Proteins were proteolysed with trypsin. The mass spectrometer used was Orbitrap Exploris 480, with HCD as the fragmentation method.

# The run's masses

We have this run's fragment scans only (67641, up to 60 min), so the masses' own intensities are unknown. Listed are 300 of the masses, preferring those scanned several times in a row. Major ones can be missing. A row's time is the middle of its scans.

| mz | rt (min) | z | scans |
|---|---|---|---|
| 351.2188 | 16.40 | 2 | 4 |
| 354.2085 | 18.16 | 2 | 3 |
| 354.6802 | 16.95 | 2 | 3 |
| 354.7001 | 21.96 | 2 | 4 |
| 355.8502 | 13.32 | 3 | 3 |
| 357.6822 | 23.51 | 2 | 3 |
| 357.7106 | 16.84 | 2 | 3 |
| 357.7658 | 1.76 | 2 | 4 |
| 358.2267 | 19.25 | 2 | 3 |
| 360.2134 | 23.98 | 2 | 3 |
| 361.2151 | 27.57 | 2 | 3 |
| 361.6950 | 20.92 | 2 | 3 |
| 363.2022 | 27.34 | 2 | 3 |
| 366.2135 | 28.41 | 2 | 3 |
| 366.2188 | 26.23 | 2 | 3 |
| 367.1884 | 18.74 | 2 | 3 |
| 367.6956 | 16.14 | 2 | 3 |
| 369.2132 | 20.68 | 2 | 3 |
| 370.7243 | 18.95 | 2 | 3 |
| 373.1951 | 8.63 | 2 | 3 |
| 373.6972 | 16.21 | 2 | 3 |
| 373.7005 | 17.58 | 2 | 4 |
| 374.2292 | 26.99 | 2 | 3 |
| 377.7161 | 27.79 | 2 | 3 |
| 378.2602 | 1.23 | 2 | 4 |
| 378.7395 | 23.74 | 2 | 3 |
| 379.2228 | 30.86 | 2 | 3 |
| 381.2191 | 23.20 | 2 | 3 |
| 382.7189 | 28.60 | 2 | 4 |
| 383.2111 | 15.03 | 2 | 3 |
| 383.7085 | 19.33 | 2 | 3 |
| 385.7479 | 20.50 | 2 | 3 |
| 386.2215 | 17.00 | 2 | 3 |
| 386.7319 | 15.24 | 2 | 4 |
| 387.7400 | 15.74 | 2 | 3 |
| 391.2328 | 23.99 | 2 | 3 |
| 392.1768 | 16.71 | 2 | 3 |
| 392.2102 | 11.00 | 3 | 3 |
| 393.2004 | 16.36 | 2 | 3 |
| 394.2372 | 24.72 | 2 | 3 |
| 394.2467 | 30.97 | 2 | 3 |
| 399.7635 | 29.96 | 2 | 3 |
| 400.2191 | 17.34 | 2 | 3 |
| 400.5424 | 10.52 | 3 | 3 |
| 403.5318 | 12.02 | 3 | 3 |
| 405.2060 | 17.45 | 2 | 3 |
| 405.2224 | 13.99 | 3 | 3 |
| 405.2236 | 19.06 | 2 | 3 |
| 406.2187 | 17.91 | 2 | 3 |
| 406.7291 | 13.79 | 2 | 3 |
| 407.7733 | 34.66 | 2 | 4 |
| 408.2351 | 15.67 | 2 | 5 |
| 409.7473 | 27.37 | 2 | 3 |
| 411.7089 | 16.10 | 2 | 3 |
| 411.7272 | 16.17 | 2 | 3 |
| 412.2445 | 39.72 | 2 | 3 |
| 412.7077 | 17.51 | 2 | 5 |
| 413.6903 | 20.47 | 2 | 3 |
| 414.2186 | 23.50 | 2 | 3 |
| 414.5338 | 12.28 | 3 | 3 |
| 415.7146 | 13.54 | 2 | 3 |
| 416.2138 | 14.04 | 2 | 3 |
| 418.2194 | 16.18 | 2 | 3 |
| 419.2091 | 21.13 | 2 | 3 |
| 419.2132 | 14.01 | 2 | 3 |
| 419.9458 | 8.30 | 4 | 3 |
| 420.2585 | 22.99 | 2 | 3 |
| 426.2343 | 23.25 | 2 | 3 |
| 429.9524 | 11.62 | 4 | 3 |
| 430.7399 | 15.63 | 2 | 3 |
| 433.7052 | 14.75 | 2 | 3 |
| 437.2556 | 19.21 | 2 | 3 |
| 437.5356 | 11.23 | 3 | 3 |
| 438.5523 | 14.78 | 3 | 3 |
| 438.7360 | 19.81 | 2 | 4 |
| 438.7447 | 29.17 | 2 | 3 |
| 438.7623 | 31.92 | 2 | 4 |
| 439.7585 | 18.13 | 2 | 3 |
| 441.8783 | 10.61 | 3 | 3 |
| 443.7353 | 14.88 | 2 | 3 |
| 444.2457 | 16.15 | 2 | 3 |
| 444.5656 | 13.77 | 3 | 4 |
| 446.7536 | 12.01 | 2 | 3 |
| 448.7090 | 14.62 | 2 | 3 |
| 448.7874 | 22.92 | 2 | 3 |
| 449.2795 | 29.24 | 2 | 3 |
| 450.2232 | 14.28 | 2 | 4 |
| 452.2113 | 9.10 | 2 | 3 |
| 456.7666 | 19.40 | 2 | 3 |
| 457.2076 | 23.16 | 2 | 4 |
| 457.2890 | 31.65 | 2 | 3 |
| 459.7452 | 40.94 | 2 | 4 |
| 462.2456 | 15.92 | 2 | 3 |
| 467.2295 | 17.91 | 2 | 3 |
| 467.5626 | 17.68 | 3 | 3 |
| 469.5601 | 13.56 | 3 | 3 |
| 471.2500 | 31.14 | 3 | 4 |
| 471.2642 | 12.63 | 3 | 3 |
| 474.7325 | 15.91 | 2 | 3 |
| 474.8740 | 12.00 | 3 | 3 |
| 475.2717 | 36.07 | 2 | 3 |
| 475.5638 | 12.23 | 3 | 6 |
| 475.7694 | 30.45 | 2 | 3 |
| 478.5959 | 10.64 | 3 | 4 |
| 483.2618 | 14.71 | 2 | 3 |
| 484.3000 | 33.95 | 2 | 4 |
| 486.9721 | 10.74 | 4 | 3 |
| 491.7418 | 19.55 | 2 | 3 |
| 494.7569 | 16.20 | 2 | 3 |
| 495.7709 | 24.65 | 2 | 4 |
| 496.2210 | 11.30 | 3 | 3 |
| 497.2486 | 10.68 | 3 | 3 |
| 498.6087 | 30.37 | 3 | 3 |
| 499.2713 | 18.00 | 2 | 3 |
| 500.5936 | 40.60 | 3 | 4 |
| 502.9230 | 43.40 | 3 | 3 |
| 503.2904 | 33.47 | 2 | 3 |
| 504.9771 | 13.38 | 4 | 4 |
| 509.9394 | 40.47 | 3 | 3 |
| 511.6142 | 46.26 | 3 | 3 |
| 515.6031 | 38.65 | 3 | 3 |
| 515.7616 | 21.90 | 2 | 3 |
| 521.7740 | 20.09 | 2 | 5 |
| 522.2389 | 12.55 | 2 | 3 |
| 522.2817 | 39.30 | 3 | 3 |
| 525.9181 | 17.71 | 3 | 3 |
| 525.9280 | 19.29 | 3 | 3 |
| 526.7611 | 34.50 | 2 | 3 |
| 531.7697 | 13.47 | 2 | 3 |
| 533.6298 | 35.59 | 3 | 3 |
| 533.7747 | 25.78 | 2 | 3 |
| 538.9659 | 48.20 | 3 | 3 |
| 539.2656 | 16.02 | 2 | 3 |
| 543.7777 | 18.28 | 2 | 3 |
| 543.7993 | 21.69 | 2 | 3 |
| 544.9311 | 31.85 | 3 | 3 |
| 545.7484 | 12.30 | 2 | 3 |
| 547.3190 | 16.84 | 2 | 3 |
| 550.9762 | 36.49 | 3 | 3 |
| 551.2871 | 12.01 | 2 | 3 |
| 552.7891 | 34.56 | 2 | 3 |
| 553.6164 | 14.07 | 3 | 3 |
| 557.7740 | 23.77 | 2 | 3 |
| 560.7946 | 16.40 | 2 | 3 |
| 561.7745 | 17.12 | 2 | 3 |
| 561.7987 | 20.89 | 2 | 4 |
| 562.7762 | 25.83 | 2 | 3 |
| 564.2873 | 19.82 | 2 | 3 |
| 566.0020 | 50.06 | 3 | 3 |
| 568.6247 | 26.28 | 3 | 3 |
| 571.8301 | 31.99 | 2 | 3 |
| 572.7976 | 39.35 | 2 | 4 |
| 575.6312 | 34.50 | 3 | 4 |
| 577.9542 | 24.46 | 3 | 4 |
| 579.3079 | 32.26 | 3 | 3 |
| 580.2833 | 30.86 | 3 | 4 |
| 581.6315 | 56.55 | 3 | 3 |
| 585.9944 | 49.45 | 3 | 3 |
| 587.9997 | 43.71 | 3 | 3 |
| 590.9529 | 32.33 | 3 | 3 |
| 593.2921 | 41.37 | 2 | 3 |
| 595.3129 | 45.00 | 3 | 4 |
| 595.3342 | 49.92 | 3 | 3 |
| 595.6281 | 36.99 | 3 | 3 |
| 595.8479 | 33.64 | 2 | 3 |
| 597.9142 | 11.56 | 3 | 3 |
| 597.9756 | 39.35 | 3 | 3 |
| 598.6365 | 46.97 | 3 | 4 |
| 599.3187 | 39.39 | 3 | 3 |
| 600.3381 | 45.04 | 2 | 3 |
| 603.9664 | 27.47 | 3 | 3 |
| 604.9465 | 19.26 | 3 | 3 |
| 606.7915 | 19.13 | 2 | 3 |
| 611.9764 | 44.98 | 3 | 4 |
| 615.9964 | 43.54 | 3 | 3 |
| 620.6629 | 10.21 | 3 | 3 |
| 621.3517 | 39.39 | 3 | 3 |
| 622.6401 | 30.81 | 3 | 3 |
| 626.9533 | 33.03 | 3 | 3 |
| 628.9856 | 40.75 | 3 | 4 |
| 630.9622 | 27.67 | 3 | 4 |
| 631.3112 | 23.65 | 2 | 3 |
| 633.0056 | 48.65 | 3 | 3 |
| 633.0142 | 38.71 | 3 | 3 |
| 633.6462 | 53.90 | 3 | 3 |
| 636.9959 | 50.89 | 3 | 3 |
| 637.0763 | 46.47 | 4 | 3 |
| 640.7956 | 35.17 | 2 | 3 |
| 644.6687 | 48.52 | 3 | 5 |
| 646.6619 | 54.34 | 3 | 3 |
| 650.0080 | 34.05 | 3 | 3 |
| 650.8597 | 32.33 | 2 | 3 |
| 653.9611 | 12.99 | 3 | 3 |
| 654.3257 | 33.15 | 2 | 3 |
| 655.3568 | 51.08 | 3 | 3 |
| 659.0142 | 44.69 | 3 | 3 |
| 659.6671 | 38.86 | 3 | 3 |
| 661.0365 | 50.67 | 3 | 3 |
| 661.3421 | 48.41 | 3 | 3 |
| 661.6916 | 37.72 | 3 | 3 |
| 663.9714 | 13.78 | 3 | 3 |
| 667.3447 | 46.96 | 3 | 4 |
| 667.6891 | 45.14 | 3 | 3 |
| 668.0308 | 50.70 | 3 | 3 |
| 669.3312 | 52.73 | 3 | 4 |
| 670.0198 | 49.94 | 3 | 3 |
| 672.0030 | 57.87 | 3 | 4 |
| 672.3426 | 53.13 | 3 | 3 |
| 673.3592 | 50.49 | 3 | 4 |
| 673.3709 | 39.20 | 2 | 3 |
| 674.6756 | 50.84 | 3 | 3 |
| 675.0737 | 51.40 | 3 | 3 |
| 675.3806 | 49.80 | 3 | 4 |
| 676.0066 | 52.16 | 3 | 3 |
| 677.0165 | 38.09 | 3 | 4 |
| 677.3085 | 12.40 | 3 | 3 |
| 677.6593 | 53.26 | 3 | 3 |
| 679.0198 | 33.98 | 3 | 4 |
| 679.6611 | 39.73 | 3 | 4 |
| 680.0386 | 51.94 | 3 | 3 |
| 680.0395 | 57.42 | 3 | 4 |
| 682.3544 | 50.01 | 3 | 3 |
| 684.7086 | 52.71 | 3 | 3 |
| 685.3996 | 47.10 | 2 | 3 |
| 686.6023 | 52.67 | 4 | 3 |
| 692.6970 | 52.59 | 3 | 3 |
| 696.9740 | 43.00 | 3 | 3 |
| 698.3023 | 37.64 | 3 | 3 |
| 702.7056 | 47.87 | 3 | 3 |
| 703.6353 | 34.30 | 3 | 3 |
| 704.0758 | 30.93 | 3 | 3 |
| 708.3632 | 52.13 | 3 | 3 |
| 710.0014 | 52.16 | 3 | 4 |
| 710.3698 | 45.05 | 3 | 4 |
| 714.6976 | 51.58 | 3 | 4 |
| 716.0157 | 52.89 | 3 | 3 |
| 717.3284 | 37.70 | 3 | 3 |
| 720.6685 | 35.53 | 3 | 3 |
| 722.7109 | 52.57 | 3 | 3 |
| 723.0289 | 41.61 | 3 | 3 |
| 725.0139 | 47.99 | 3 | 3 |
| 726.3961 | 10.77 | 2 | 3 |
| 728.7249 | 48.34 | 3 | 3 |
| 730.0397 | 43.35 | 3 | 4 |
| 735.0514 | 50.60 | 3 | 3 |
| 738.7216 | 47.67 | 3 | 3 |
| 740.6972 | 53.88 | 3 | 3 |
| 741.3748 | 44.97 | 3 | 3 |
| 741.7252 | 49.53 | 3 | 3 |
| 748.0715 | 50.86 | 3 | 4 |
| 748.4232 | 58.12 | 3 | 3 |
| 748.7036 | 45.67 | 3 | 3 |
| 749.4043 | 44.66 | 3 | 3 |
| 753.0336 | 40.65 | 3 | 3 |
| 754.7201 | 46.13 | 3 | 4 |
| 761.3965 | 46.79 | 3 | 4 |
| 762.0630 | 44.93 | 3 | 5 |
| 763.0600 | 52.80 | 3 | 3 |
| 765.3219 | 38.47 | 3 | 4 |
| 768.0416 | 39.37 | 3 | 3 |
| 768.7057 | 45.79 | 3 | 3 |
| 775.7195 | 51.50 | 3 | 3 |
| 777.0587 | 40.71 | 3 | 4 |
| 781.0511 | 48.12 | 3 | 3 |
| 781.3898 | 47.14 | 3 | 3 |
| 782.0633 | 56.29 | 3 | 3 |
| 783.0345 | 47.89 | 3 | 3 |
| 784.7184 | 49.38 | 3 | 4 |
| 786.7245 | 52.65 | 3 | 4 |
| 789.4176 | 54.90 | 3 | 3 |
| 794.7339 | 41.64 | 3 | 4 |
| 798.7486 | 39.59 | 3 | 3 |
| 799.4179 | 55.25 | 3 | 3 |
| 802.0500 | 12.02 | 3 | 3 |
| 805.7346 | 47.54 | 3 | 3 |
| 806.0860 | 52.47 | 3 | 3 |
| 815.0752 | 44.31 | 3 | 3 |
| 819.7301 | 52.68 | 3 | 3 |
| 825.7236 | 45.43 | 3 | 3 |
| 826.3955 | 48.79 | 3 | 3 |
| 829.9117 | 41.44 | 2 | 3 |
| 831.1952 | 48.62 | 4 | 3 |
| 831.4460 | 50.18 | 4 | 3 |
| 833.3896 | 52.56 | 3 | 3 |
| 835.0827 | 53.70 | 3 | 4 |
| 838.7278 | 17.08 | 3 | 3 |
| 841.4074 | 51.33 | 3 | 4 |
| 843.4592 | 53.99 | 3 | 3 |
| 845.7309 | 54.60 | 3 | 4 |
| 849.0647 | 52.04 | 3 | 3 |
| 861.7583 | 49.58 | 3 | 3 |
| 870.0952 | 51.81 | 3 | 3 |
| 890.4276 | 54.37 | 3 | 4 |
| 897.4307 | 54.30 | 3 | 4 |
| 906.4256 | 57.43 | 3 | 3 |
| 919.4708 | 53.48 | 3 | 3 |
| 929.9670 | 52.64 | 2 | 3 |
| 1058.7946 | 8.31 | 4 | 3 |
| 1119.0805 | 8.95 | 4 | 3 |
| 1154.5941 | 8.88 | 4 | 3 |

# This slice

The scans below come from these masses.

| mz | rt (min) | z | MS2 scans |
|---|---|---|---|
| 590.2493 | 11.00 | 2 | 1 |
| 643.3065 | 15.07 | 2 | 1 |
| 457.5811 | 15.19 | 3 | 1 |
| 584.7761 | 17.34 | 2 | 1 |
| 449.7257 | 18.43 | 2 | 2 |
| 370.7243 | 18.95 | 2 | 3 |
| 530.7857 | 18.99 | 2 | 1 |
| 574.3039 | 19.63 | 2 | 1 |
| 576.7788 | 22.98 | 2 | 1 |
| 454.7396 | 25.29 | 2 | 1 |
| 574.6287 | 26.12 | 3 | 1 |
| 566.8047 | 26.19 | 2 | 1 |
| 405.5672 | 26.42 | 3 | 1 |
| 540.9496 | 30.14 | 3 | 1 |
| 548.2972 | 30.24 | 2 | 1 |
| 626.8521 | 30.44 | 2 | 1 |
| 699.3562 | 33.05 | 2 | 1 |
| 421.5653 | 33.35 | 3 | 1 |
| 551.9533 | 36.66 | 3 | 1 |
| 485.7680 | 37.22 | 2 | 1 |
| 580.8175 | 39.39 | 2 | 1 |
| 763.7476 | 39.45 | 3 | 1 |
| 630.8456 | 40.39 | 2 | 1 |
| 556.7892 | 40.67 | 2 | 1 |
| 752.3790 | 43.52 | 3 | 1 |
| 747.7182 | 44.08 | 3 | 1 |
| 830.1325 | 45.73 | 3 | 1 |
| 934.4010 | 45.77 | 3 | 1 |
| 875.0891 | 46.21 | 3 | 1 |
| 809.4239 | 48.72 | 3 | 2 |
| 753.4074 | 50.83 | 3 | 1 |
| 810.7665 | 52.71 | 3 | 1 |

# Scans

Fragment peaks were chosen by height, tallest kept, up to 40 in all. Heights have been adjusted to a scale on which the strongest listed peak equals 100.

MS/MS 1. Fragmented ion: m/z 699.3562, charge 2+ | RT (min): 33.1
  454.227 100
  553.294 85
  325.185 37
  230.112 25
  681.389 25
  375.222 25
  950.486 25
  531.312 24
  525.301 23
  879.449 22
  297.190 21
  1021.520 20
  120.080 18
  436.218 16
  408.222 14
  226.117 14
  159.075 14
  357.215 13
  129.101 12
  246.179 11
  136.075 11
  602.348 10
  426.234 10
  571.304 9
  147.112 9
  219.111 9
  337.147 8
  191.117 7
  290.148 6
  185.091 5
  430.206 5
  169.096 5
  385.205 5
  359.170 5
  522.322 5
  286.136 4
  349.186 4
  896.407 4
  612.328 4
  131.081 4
What each peak is:
  147.112 y1
  246.179 y2
  522.322 y4
  879.449 y8
  950.486 y9
  1021.520 y10
  159.075 b2
  230.112 b3
  129.101 y1-H2O
  359.170 b4-H2O
  430.206 b5-H2O
  131.081 a2
  290.148 int(AAF)
  120.080 immonium F
  136.075 immonium Y
Ranked matches:
1. SAAFAAGANDYLVK: 0.99

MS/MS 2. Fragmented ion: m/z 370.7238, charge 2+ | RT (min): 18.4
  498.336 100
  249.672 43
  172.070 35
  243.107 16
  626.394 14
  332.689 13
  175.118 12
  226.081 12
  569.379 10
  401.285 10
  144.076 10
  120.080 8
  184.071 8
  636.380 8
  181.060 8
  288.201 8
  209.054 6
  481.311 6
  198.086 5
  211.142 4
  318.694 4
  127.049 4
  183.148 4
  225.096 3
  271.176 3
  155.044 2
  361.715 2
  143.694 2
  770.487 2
What each peak is:
  175.118 y1
  288.201 y2
  401.285 y3
  498.336 y4
  249.672 y4++
  626.394 y6
  172.070 b2
  243.107 b3
  271.176 y2-NH3
  481.311 y4-NH3
  155.044 b2-NH3
  225.096 b3-H2O
  226.081 b3-NH3
  144.076 a2
  361.715 precursor-H2O++
  183.148 int(PL-CO)
  211.142 int(PL)
Ranked matches:
1. NGAPLLR: 0.99

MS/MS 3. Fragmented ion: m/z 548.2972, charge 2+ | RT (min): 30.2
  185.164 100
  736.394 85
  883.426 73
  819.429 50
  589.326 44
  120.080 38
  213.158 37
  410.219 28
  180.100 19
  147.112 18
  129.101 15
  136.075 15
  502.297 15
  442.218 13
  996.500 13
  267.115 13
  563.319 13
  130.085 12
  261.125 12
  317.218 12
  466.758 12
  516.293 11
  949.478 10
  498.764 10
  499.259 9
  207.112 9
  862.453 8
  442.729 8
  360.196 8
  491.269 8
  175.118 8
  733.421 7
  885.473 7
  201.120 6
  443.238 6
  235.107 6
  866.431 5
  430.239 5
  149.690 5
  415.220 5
What each peak is:
  147.112 y1
  317.218 y3
  502.297 y5
  589.326 y6
  736.394 y7
  883.426 y8
  442.218 y8++
  996.500 y9
  498.764 y9++
  213.158 b2
  360.196 b3
  949.478 b9
  129.101 y1-H2O
  130.085 y1-NH3
  819.429 y8-CH4SO
  410.219 y8-CH4SO++
  466.758 y9-CH4SO++
  885.473 b9-CH4SO
  185.164 a2
  516.293 precursor-CH4SO++
  207.112 int(FS-CO)
  235.107 int(FS)
  261.125 int(LM(+15.99))
  120.080 immonium F
Ranked matches:
1. VLM(+15.99)FSGQGLK: 0.99

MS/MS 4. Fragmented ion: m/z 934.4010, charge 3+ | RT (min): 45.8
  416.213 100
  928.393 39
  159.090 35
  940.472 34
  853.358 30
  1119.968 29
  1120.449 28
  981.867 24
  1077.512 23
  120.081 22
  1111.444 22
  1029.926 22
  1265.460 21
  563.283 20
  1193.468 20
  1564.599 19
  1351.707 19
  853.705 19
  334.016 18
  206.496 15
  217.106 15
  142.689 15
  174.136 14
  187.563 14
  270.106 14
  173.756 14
What each peak is:
  416.213 y4
  563.283 y5
  940.472 y8
  1265.460 b10
  1564.599 b12
  981.867 b15++
  1119.968 b17++
  1193.468 b18++
  1029.926 b16-NH3++
  1111.444 b17-NH3++
  928.393 precursor-H2O+++
  270.106 int(PGD)
  120.081 immonium F
  159.090 immonium W
Ranked matches:
1. EDFEDRDDENWLC(+57.02)HTLYFPGDK: 0.90

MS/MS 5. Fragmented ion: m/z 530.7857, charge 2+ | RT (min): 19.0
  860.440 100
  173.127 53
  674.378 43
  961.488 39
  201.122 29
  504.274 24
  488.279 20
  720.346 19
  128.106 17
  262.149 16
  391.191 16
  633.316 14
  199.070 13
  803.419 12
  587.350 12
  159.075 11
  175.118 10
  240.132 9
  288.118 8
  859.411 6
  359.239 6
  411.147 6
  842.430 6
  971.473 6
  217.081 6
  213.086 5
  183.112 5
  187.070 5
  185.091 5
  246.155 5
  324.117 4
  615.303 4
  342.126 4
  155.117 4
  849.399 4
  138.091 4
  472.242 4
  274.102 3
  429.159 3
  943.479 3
What each peak is:
  175.118 y1
  246.155 y2
  359.239 y3
  488.279 y4
  587.350 y5
  674.378 y6
  803.419 y7
  860.440 y8
  961.488 y9
  201.122 b2
  842.430 y8-H2O
  943.479 y9-H2O
  472.242 y9-H2O++
  183.112 b2-H2O
  240.132 b3-H2O
  173.127 a2
  159.075 int(TG)
  187.070 int(GE)
  199.070 int(ES-H2O)
  217.081 int(ES)
  274.102 int(GES)
  288.118 int(TGE)
Ranked matches:
1. VTGESVEIAR: 0.99

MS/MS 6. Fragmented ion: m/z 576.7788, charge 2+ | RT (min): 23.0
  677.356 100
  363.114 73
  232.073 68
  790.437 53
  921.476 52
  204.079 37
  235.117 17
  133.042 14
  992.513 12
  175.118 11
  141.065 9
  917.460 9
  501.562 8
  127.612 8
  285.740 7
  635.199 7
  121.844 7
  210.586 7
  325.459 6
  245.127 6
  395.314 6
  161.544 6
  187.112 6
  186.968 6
What each peak is:
  175.118 y1
  677.356 y7
  790.437 y8
  921.476 y9
  992.513 y10
  232.073 b2
  363.114 b3
  133.042 a1
  204.079 a2
Ranked matches:
1. C(+57.02)AMITGSSGLR: 0.99

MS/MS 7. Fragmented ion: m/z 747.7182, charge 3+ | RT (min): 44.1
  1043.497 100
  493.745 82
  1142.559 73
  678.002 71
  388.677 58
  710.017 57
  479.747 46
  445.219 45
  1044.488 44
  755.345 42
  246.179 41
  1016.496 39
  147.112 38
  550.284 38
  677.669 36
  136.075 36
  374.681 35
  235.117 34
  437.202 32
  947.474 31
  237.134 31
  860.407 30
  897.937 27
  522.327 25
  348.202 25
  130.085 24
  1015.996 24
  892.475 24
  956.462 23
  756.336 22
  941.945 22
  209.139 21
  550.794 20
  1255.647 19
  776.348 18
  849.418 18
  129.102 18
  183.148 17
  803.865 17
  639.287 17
What each peak is:
  147.112 y1
  246.179 y2
  522.327 y4
  956.462 y8
  1043.497 y9
  1142.559 y10
  1255.647 y11
  897.937 y15++
  947.474 y16++
  1015.996 y17++
  677.669 y17+++
  710.017 y18+++
  348.202 b3
  849.418 b7
  493.745 b8++
  550.284 b9++
  860.407 b15++
  941.945 b16++
  129.102 y1-H2O
  130.085 y1-NH3
  183.148 a2
  209.139 int(HV-CO)
  235.117 int(PH)
  237.134 int(HV)
  136.075 immonium Y
  678.002 y17+++ iso1
  1016.496 y17++ iso1
Ranked matches:
1. LPHVLEC(+57.02)HLVSGDFDYLVK: 0.99

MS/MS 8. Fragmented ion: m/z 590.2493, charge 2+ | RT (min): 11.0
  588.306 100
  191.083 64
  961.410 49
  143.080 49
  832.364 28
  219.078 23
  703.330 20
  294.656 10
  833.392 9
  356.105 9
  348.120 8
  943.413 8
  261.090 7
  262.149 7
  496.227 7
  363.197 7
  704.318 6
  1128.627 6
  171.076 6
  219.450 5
What each peak is:
  262.149 y2
  363.197 y3
  588.306 y5
  294.656 y5++
  703.330 y6
  961.410 y8
  219.078 b2
  348.120 b3
  943.413 y8-H2O
  191.083 a2
  261.090 int(ME)
Ranked matches:
1. SMEEDPQTSR: 0.99

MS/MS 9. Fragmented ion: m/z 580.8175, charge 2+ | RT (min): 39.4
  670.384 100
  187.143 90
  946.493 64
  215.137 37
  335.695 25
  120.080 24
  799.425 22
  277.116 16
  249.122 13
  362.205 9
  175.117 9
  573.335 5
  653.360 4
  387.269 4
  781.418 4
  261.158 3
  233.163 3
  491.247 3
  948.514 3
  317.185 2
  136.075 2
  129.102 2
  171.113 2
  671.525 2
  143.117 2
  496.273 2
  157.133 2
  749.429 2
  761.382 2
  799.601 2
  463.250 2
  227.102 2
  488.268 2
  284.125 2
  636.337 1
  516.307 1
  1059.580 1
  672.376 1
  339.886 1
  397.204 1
What each peak is:
  175.117 y1
  387.269 y3
  516.307 y4
  573.335 y5
  670.384 y6
  335.695 y6++
  799.425 y7
  946.493 y8
  1059.580 y9
  215.137 b2
  362.205 b3
  491.247 b4
  653.360 y6-NH3
  781.418 y7-H2O
  187.143 a2
  463.250 a4
  227.102 int(EP)
  233.163 int(LF-CO)
  249.122 int(FE-CO)
  261.158 int(LF)
  277.116 int(FE)
  397.204 int(PGEL)
  496.273 int(PGELV)
  120.080 immonium F
Ranked matches:
1. TLFEPGELVR: 0.99

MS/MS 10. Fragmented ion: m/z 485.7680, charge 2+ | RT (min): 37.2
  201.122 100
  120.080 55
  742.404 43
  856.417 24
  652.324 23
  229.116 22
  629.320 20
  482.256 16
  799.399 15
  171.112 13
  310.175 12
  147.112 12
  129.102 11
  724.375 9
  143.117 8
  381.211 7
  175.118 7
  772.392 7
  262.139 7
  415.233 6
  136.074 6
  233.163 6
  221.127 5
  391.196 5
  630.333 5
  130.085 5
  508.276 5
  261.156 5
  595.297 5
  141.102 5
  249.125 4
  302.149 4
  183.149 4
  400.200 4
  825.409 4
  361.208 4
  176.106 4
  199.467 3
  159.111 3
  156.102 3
What each peak is:
  147.112 y1
  310.175 y2
  381.211 y3
  482.256 y4
  629.320 y5
  742.404 y6
  229.116 b2
  129.102 y1-H2O
  130.085 y1-NH3
  201.122 a2
  233.163 int(LF-CO)
  261.156 int(LF)
  120.080 immonium F
  136.074 immonium Y
Ranked matches:
1. DILFTAYK: 0.99

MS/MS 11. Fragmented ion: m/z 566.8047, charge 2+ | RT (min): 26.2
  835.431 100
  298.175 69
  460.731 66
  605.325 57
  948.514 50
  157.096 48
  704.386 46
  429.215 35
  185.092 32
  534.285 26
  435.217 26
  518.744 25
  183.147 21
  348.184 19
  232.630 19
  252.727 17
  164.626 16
What each peak is:
  348.184 y4
  435.217 y5
  534.285 y6
  605.325 y7
  704.386 y8
  835.431 y9
  948.514 y10
  185.092 b2
  298.175 b3
  429.215 b4
  157.096 a2
Ranked matches:
1. SPIMVAVSSGGK: 0.99

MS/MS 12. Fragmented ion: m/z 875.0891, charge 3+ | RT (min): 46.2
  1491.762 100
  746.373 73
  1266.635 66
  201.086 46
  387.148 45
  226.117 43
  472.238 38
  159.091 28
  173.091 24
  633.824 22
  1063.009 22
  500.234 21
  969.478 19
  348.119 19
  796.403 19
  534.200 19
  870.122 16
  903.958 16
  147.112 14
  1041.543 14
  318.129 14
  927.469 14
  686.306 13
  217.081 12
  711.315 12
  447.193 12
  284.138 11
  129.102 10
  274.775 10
What each peak is:
  147.112 y1
  927.469 y8
  1266.635 y11
  633.824 y11++
  1491.762 y13
  746.373 y13++
  903.958 y16++
  969.478 y17++
  201.086 b2
  387.148 b4
  500.234 b5
  686.306 b6
  129.102 y1-H2O
  173.091 a2
  472.238 a5
  217.081 int(TD)
  226.117 int(PQ)
  348.119 int(MTD)
  534.200 int(WMTD)
  159.091 immonium W
Ranked matches:
1. AEEGIWMTDVPQPELGHNDIMIK: 0.90

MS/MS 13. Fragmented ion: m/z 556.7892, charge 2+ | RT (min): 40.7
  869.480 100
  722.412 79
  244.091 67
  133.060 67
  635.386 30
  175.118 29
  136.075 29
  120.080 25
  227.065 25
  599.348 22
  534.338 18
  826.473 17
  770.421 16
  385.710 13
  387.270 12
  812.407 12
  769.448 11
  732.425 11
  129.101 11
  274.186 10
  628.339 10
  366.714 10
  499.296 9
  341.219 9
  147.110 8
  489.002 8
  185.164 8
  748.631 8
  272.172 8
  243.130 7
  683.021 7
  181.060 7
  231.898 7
What each peak is:
  175.118 y1
  274.186 y2
  387.270 y3
  534.338 y4
  635.386 y5
  722.412 y6
  869.480 y7
  244.091 b2
  227.065 b2-NH3
  120.080 immonium F
Ranked matches:
1. DQFSTFLVR: 0.99

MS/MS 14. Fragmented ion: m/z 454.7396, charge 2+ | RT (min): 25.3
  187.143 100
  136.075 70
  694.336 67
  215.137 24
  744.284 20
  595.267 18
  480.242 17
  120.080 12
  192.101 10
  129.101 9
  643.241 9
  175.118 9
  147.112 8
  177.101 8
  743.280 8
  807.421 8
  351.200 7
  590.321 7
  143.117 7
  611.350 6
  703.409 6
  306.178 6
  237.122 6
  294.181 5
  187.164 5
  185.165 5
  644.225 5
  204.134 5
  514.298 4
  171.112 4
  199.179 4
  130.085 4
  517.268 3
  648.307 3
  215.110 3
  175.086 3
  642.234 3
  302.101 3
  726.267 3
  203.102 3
What each peak is:
  147.112 y1
  294.181 y2
  351.200 y3
  480.242 y4
  595.267 y5
  694.336 y6
  807.421 y7
  215.137 b2
  129.101 y1-H2O
  130.085 y1-NH3
  187.143 a2
  120.080 immonium F
Ranked matches:
1. TLVDEGFK: 0.99

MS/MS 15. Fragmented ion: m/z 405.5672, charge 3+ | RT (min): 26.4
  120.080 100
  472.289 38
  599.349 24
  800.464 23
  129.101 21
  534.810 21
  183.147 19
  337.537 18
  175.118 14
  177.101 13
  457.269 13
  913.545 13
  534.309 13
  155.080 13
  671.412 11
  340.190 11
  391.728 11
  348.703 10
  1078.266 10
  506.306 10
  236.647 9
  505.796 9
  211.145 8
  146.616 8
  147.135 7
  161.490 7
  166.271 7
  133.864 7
What each peak is:
  175.118 y1
  472.289 y4
  236.647 y4++
  671.412 y6
  800.464 y7
  913.545 y8
  457.269 y8++
  505.796 y9++
  337.537 y9+++
  534.309 y10++
  391.728 y7-H2O++
  177.101 a2
  155.080 int(GP)
  183.147 int(PI-CO)
  211.145 int(PI)
  120.080 immonium F
Ranked matches:
1. FGPIEAKPLSR: 0.99

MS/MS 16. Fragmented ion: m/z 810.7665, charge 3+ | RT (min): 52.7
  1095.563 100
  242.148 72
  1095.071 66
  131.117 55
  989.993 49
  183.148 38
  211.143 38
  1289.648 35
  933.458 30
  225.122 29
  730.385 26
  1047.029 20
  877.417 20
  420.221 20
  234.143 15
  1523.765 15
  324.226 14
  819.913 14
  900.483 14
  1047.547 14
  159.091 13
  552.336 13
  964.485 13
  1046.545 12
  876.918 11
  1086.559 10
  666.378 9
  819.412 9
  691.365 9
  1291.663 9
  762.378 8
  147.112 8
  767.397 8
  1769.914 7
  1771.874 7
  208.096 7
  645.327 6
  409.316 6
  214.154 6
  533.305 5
What each peak is:
  147.112 y1
  234.143 y2
  420.221 y3
  533.305 y4
  691.365 y6
  964.485 y8
  1289.648 y11
  645.327 y11++
  1523.765 y13
  762.378 y13++
  819.412 y14++
  876.918 y15++
  933.458 y16++
  989.993 y17++
  1046.545 y18++
  1095.071 y19++
  730.385 y19+++
  242.148 b2
  1086.559 y19-NH3++
  225.122 b2-NH3
  214.154 a2
  183.148 int(PL-CO)
  211.143 int(PL)
  324.226 int(PLL)
  552.336 int(PLLLD)
  666.378 int(PLLLDN)
  159.091 immonium W
  819.913 y14++ iso1
  877.417 y15++ iso1
  1095.563 y19++ iso1
Ranked matches:
1. LQPLLLDNPHPEVSWSALWSK: 0.99

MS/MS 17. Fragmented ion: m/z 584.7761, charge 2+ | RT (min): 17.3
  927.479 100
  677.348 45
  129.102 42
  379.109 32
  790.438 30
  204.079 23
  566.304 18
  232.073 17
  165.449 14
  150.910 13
Compared with scan 6, the neutral mass is about 15.99 Da heavier. Recurring here: scan 6's b2, y7 and y8. Moved by the same mass: that scan's b3 to 379.109.
What each peak is:
  677.348 y7
  790.438 y8
  232.073 b2
  379.109 b3
  204.079 a2
Ranked matches:
1. C(+57.02)AM(+15.99)ITGSSGLR: 0.90

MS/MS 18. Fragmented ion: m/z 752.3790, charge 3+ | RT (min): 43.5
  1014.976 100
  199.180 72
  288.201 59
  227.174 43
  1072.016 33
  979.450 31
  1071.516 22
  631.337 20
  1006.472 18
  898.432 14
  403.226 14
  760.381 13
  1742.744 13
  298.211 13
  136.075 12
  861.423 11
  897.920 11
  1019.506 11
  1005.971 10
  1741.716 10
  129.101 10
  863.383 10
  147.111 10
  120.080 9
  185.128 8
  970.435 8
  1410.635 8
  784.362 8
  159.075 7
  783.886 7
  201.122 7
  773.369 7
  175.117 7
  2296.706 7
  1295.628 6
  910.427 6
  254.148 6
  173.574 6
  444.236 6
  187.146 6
What each peak is: -
Ranked matches: unknown

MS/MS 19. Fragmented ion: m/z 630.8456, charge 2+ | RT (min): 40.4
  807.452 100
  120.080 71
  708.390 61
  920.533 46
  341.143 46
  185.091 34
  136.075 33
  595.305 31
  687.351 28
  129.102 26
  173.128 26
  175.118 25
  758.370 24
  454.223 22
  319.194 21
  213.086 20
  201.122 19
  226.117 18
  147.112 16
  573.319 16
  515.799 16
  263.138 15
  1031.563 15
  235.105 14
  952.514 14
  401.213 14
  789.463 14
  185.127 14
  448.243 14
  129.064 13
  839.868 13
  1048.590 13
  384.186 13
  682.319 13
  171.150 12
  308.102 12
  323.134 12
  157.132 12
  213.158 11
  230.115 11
What each peak is:
  147.112 y1
  319.194 y3
  448.243 y4
  595.305 y5
  708.390 y6
  807.452 y7
  920.533 y8
  1048.590 y9
  573.319 y10++
  213.086 b2
  341.143 b3
  454.223 b4
  129.102 y1-H2O
  201.122 y2-NH3
  789.463 y7-H2O
  1031.563 y9-NH3
  515.799 y9-H2O++
  323.134 b3-H2O
  185.091 a2
  213.158 int(IV)
  226.117 int(PQ)
  120.080 immonium F
Ranked matches:
1. DPQIVLFETAK: 0.99

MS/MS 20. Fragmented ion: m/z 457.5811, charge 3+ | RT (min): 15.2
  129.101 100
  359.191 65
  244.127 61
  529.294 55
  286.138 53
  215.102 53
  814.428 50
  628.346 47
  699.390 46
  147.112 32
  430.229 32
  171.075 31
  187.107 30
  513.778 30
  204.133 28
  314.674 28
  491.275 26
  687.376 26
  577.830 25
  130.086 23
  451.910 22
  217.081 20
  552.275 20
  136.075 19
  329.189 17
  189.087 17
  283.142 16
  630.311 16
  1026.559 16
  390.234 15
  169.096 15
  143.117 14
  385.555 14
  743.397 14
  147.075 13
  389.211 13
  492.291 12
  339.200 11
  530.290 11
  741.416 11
What each peak is:
  147.112 y1
  204.133 y2
  390.234 y4
  491.275 y5
  628.346 y6
  314.674 y6++
  741.416 y7
  1026.559 y10
  513.778 y10++
  577.830 y11++
  385.555 y11+++
  217.081 b2
  630.311 b6
  743.397 b7
  129.101 y1-H2O
  130.086 y1-NH3
  187.107 y2-NH3
  189.087 a2
  451.910 precursor-NH3+++
  244.127 int(SVG)
  286.138 int(N(+0.98)GI)
Ranked matches:
1. TDKN(+0.98)GIIHTSVGK: 0.95

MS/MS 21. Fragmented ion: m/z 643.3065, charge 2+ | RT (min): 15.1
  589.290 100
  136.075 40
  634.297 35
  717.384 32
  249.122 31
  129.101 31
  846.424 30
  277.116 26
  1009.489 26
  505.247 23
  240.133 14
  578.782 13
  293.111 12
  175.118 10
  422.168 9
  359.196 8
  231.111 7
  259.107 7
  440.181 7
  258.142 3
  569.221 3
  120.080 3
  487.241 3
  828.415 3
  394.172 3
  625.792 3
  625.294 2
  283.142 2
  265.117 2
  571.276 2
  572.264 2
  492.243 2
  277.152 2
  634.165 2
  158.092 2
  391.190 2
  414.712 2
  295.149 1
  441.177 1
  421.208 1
What each peak is:
  175.118 y1
  391.190 y3
  492.243 y4
  589.290 y5
  295.149 y5++
  717.384 y6
  359.196 y6++
  846.424 y7
  1009.489 y8
  505.247 y8++
  578.782 y9++
  277.116 b2
  440.181 b3
  569.221 b4
  158.092 y1-NH3
  571.276 y5-H2O
  572.264 y5-NH3
  828.415 y7-H2O
  414.712 y7-H2O++
  259.107 b2-H2O
  422.168 b3-H2O
  249.122 a2
  634.297 precursor-H2O++
  240.133 int(EK-H2O)
  258.142 int(EK)
  265.117 int(YE-CO)
  293.111 int(YE)
  421.208 int(YEK)
  120.080 immonium F
  136.075 immonium Y
Ranked matches:
1. EFYEKPTSER: 0.99

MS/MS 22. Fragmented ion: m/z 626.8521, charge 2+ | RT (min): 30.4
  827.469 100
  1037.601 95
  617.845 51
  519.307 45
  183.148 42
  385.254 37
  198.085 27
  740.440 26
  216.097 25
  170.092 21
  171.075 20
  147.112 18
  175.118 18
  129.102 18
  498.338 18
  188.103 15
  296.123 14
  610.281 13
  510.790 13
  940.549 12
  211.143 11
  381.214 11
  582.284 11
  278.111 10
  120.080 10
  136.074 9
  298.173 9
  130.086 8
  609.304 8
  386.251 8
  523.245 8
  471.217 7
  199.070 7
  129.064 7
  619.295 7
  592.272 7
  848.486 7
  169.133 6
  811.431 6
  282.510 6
What each peak is:
  175.118 y1
  385.254 y3
  498.338 y4
  740.440 y6
  827.469 y7
  940.549 y8
  1037.601 y9
  519.307 y9++
  216.097 b2
  510.790 y9-NH3++
  198.085 b2-H2O
  199.070 b2-NH3
  296.123 b3-NH3
  609.304 b6-H2O
  610.281 b6-NH3
  188.103 a2
  617.845 precursor-H2O++
  183.148 int(PI-CO)
  211.143 int(PI)
  298.173 int(SPI)
Ranked matches:
1. QSPISNQLPLR: 0.99

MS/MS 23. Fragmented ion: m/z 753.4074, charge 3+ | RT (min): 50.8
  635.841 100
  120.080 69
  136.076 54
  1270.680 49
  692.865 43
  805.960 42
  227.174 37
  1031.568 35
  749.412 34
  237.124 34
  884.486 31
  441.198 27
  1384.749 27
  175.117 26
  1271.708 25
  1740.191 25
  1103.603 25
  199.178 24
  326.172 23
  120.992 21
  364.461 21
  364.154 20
What each peak is:
  175.117 y1
  884.486 y8
  1031.568 y9
  1270.680 y12
  635.841 y12++
  1384.749 y13
  692.865 y13++
  749.412 y14++
  805.960 y15++
  199.178 int(IL-CO)
  227.174 int(IL)
  120.080 immonium F
Ranked matches:
1. GNTDFILINPAAFTHTSVALR: 0.90

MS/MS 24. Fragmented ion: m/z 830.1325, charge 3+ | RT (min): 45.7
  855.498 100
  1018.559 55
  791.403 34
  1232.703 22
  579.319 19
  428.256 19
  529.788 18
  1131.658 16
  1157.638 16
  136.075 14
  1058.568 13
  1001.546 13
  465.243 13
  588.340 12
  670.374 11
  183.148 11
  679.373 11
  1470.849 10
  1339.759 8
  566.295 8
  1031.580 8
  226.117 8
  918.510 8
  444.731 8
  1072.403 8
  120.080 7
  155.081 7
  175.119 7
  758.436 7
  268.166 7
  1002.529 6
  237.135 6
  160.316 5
What each peak is:
  175.119 y1
  588.340 y6
  855.498 y9
  428.256 y9++
  1018.559 y10
  1131.658 y11
  1232.703 y12
  237.135 b2
  465.243 b4
  566.295 b5
  791.403 b7
  444.731 b8++
  1001.546 b9
  1058.568 b10
  529.788 b10++
  1157.638 b11
  579.319 b11++
  679.373 b13++
  1470.849 b14
  1339.759 b13-H2O
  670.374 b13-H2O++
  155.081 int(PG)
  226.117 int(PQ)
  268.166 int(PIG)
  136.075 immonium Y
Ranked matches:
1. VHDITPQPIGVVTIYPGISGAVVR: 0.99

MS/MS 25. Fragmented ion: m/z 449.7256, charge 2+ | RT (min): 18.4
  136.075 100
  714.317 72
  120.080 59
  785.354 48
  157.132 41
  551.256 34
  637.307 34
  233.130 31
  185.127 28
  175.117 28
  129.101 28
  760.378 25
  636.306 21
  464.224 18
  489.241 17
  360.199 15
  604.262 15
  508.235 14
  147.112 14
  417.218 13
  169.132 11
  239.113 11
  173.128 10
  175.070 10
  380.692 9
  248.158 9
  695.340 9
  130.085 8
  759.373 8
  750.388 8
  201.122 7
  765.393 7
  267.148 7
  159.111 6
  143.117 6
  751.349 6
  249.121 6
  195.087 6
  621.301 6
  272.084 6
What each peak is:
  175.117 y1
  464.224 y4
  551.256 y5
  714.317 y6
  785.354 y7
  185.127 b2
  157.132 a2
  136.075 immonium Y
Ranked matches:
1. IAYSAMSR: 0.99

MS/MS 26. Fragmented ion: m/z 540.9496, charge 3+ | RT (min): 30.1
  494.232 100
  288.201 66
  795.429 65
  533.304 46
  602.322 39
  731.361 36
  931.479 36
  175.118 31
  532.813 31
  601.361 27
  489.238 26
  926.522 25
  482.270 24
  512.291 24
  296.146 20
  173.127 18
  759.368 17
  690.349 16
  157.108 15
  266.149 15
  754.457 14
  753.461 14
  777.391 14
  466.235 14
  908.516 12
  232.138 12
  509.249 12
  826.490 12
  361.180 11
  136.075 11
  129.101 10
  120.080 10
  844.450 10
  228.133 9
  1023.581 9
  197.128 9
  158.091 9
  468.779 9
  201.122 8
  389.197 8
What each peak is:
  175.118 y1
  232.138 y2
  361.180 y3
  489.238 y4
  602.322 y5
  731.361 y6
  844.450 y7
  931.479 y8
  466.235 y8++
  494.232 b5
  296.146 b6++
  690.349 b7
  777.391 b8
  389.197 b8++
  157.108 y1-H2O
  158.091 y1-NH3
  759.368 b8-H2O
  173.127 int(SL-CO)
  197.128 int(VP)
  201.122 int(SL)
  228.133 int(AGV)
Ranked matches:
1. HEAGVPVSLELQEGR: 0.99

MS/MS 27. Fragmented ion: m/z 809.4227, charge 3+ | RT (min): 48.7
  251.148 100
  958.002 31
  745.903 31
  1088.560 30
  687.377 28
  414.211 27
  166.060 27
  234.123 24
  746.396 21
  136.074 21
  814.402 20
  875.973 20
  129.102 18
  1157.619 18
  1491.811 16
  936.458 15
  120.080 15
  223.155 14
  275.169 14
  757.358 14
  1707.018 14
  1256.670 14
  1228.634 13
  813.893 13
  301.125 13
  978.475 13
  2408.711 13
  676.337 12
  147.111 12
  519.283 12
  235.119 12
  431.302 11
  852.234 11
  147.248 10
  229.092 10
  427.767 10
What each peak is:
  147.111 y1
  275.169 y3
  687.377 y7
  1157.619 y11
  1256.670 y12
  745.903 y14++
  875.973 y16++
  1088.560 y19++
  251.148 b2
  414.211 b3
  676.337 b5
  936.458 b7
  757.358 b12++
  813.893 b13++
  129.102 y1-H2O
  223.155 a2
  235.119 int(PH)
  301.125 int(HY)
  136.074 immonium Y
  814.402 b13++ iso1
Ranked matches:
1. LHYVYPYPHVDELIPLMAAGK: 0.99

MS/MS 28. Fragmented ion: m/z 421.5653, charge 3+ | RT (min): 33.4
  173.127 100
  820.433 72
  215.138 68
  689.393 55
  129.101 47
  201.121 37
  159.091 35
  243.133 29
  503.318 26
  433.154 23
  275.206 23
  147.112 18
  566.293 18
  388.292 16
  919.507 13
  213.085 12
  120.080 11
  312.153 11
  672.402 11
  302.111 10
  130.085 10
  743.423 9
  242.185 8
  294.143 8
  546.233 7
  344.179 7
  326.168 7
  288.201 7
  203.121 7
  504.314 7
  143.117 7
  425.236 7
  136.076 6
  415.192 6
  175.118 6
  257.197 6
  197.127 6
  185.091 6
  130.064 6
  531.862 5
What each peak is:
  147.112 y1
  275.206 y2
  388.292 y3
  503.318 y4
  689.393 y5
  820.433 y6
  919.507 y7
  243.133 b2
  344.179 b3
  129.101 y1-H2O
  130.085 y1-NH3
  257.197 y2-H2O
  566.293 y9-H2O++
  326.168 b3-H2O
  425.236 b4-H2O
  215.138 a2
  173.127 int(TV-CO)
  201.121 int(TV)
  242.185 int(IK)
  302.111 int(WD)
  415.192 int(WDI)
  433.154 int(MWD)
  546.233 int(MWDI)
  159.091 immonium W
Ranked matches:
1. LETVMWDIKK: 0.99

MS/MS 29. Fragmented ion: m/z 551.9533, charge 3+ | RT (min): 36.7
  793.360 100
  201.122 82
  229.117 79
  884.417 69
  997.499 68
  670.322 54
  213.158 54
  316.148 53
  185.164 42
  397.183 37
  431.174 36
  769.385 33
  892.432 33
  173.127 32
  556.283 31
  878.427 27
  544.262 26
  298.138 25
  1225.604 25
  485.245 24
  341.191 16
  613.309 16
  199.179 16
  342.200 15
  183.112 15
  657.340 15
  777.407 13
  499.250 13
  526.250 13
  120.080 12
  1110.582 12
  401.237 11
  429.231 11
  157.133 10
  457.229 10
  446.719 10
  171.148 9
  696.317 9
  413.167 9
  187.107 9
What each peak is:
  341.191 y3
  485.245 y5
  556.283 y6
  670.322 y7
  769.385 y8
  884.417 y9
  997.499 y10
  499.250 y10++
  1110.582 y11
  1225.604 y12
  613.309 y12++
  229.117 b2
  316.148 b3
  429.231 b4
  544.262 b5
  657.340 b6
  187.107 y2-NH3
  298.138 b3-H2O
  526.250 b5-H2O
  201.122 a2
  401.237 a4
  342.200 int(IDI)
  431.174 int(DSID)
  457.229 int(DILD)
Ranked matches:
1. IDSIDILDVNAGSHGK: 0.99

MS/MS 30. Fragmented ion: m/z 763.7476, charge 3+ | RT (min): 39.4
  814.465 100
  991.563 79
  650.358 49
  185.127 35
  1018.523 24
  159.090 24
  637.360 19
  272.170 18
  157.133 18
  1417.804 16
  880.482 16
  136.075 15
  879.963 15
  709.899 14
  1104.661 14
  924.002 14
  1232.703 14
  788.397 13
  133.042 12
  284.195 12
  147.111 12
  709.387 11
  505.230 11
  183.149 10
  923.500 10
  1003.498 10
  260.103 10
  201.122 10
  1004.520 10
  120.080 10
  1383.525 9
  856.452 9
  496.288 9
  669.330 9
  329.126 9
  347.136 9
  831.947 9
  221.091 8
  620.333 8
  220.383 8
What each peak is:
  272.170 y2
  991.563 y9
  496.288 y9++
  1104.661 y10
  1232.703 y11
  1417.804 y13
  709.387 y13++
  814.465 y15++
  923.500 y17++
  185.127 b2
  284.195 b3
  157.133 a2
  260.103 int(VC(+57.02))
  329.126 int(VC(+57.02)S-H2O)
  347.136 int(VC(+57.02)S)
  637.360 int(PIGQQL)
  133.042 immonium C(cam)
  924.002 y17++ iso1
Ranked matches:
1. LAVC(+57.02)SMPIGQQLPSHSVIVPR: 0.90

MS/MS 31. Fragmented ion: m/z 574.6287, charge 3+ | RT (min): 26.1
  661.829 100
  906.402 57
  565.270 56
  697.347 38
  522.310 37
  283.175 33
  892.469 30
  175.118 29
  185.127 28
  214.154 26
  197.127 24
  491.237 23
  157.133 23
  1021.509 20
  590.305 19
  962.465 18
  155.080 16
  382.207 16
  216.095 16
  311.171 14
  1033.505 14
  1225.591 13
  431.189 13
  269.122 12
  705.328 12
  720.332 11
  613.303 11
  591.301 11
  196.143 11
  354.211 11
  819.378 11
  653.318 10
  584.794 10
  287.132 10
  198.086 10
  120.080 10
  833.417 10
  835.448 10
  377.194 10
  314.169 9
What each peak is:
  175.118 y1
  522.310 y4
  835.448 y7
  892.469 y8
  1021.509 y9
  584.794 y10++
  1225.591 y11
  613.303 y11++
  661.829 y12++
  697.347 y13++
  216.095 b3
  653.318 y12-NH3++
  198.086 b3-H2O
  311.171 b4-H2O
  382.207 b5-H2O
  155.080 int(PG)
  157.133 int(IA-CO)
  185.127 int(IA)
  431.189 int(PGFE)
  120.080 immonium F
Ranked matches:
1. GGTIAPGFEGGQQPLHR: 0.99

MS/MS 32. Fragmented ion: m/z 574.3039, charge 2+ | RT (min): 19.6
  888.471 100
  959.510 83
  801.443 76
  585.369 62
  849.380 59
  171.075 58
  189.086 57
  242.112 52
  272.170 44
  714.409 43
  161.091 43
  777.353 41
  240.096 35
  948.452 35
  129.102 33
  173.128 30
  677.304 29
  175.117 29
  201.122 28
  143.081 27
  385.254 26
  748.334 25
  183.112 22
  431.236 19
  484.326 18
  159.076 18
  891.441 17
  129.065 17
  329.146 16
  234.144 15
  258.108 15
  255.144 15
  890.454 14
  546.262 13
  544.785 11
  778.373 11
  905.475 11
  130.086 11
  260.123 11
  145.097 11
What each peak is:
  175.117 y1
  272.170 y2
  385.254 y3
  484.326 y4
  585.369 y5
  714.409 y6
  801.443 y7
  888.471 y8
  959.510 y9
  189.086 b2
  260.123 b3
  255.144 y2-NH3
  171.075 b2-H2O
  242.112 b3-H2O
  329.146 b4-H2O
  161.091 a2
  159.076 int(AS)
  173.128 int(TV-CO)
  183.112 int(TV-H2O)
  201.122 int(TV)
Ranked matches:
1. STASSETVLPR: 0.99

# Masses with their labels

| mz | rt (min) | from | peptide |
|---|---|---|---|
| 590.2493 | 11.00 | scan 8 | SMEEDPQTSR |
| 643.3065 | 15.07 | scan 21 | EFYEKPTSER |
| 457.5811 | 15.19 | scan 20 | TDKN(+0.98)GIIHTSVGK |
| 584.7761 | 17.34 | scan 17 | C(+57.02)AM(+15.99)ITGSSGLR |
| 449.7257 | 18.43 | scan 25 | IAYSAMSR |
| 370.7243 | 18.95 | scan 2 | NGAPLLR |
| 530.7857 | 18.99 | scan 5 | VTGESVEIAR |
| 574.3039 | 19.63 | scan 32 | STASSETVLPR |
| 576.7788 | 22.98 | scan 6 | C(+57.02)AMITGSSGLR |
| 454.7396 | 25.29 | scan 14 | TLVDEGFK |
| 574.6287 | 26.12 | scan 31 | GGTIAPGFEGGQQPLHR |
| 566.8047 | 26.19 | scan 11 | SPIMVAVSSGGK |
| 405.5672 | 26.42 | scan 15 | FGPIEAKPLSR |
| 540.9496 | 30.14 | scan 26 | HEAGVPVSLELQEGR |
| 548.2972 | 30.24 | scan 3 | VLM(+15.99)FSGQGLK |
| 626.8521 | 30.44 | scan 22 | QSPISNQLPLR |
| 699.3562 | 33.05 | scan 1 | SAAFAAGANDYLVK |
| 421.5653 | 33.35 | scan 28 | LETVMWDIKK |
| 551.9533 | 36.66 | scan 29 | IDSIDILDVNAGSHGK |
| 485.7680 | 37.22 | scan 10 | DILFTAYK |
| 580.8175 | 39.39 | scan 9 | TLFEPGELVR |
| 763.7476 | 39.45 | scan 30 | LAVC(+57.02)SMPIGQQLPSHSVIVPR |
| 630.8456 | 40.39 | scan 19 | DPQIVLFETAK |
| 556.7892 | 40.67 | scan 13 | DQFSTFLVR |
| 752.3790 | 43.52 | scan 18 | unknown |
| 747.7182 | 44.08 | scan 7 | LPHVLEC(+57.02)HLVSGDFDYLVK |
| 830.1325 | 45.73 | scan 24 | VHDITPQPIGVVTIYPGISGAVVR |
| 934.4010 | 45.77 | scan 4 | EDFEDRDDENWLC(+57.02)HTLYFPGDK |
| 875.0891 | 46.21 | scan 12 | AEEGIWMTDVPQPELGHNDIMIK |
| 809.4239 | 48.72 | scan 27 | LHYVYPYPHVDELIPLMAAGK |
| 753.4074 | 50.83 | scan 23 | GNTDFILINPAAFTHTSVALR |
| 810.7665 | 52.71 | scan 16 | LQPLLLDNPHPEVSWSALWSK |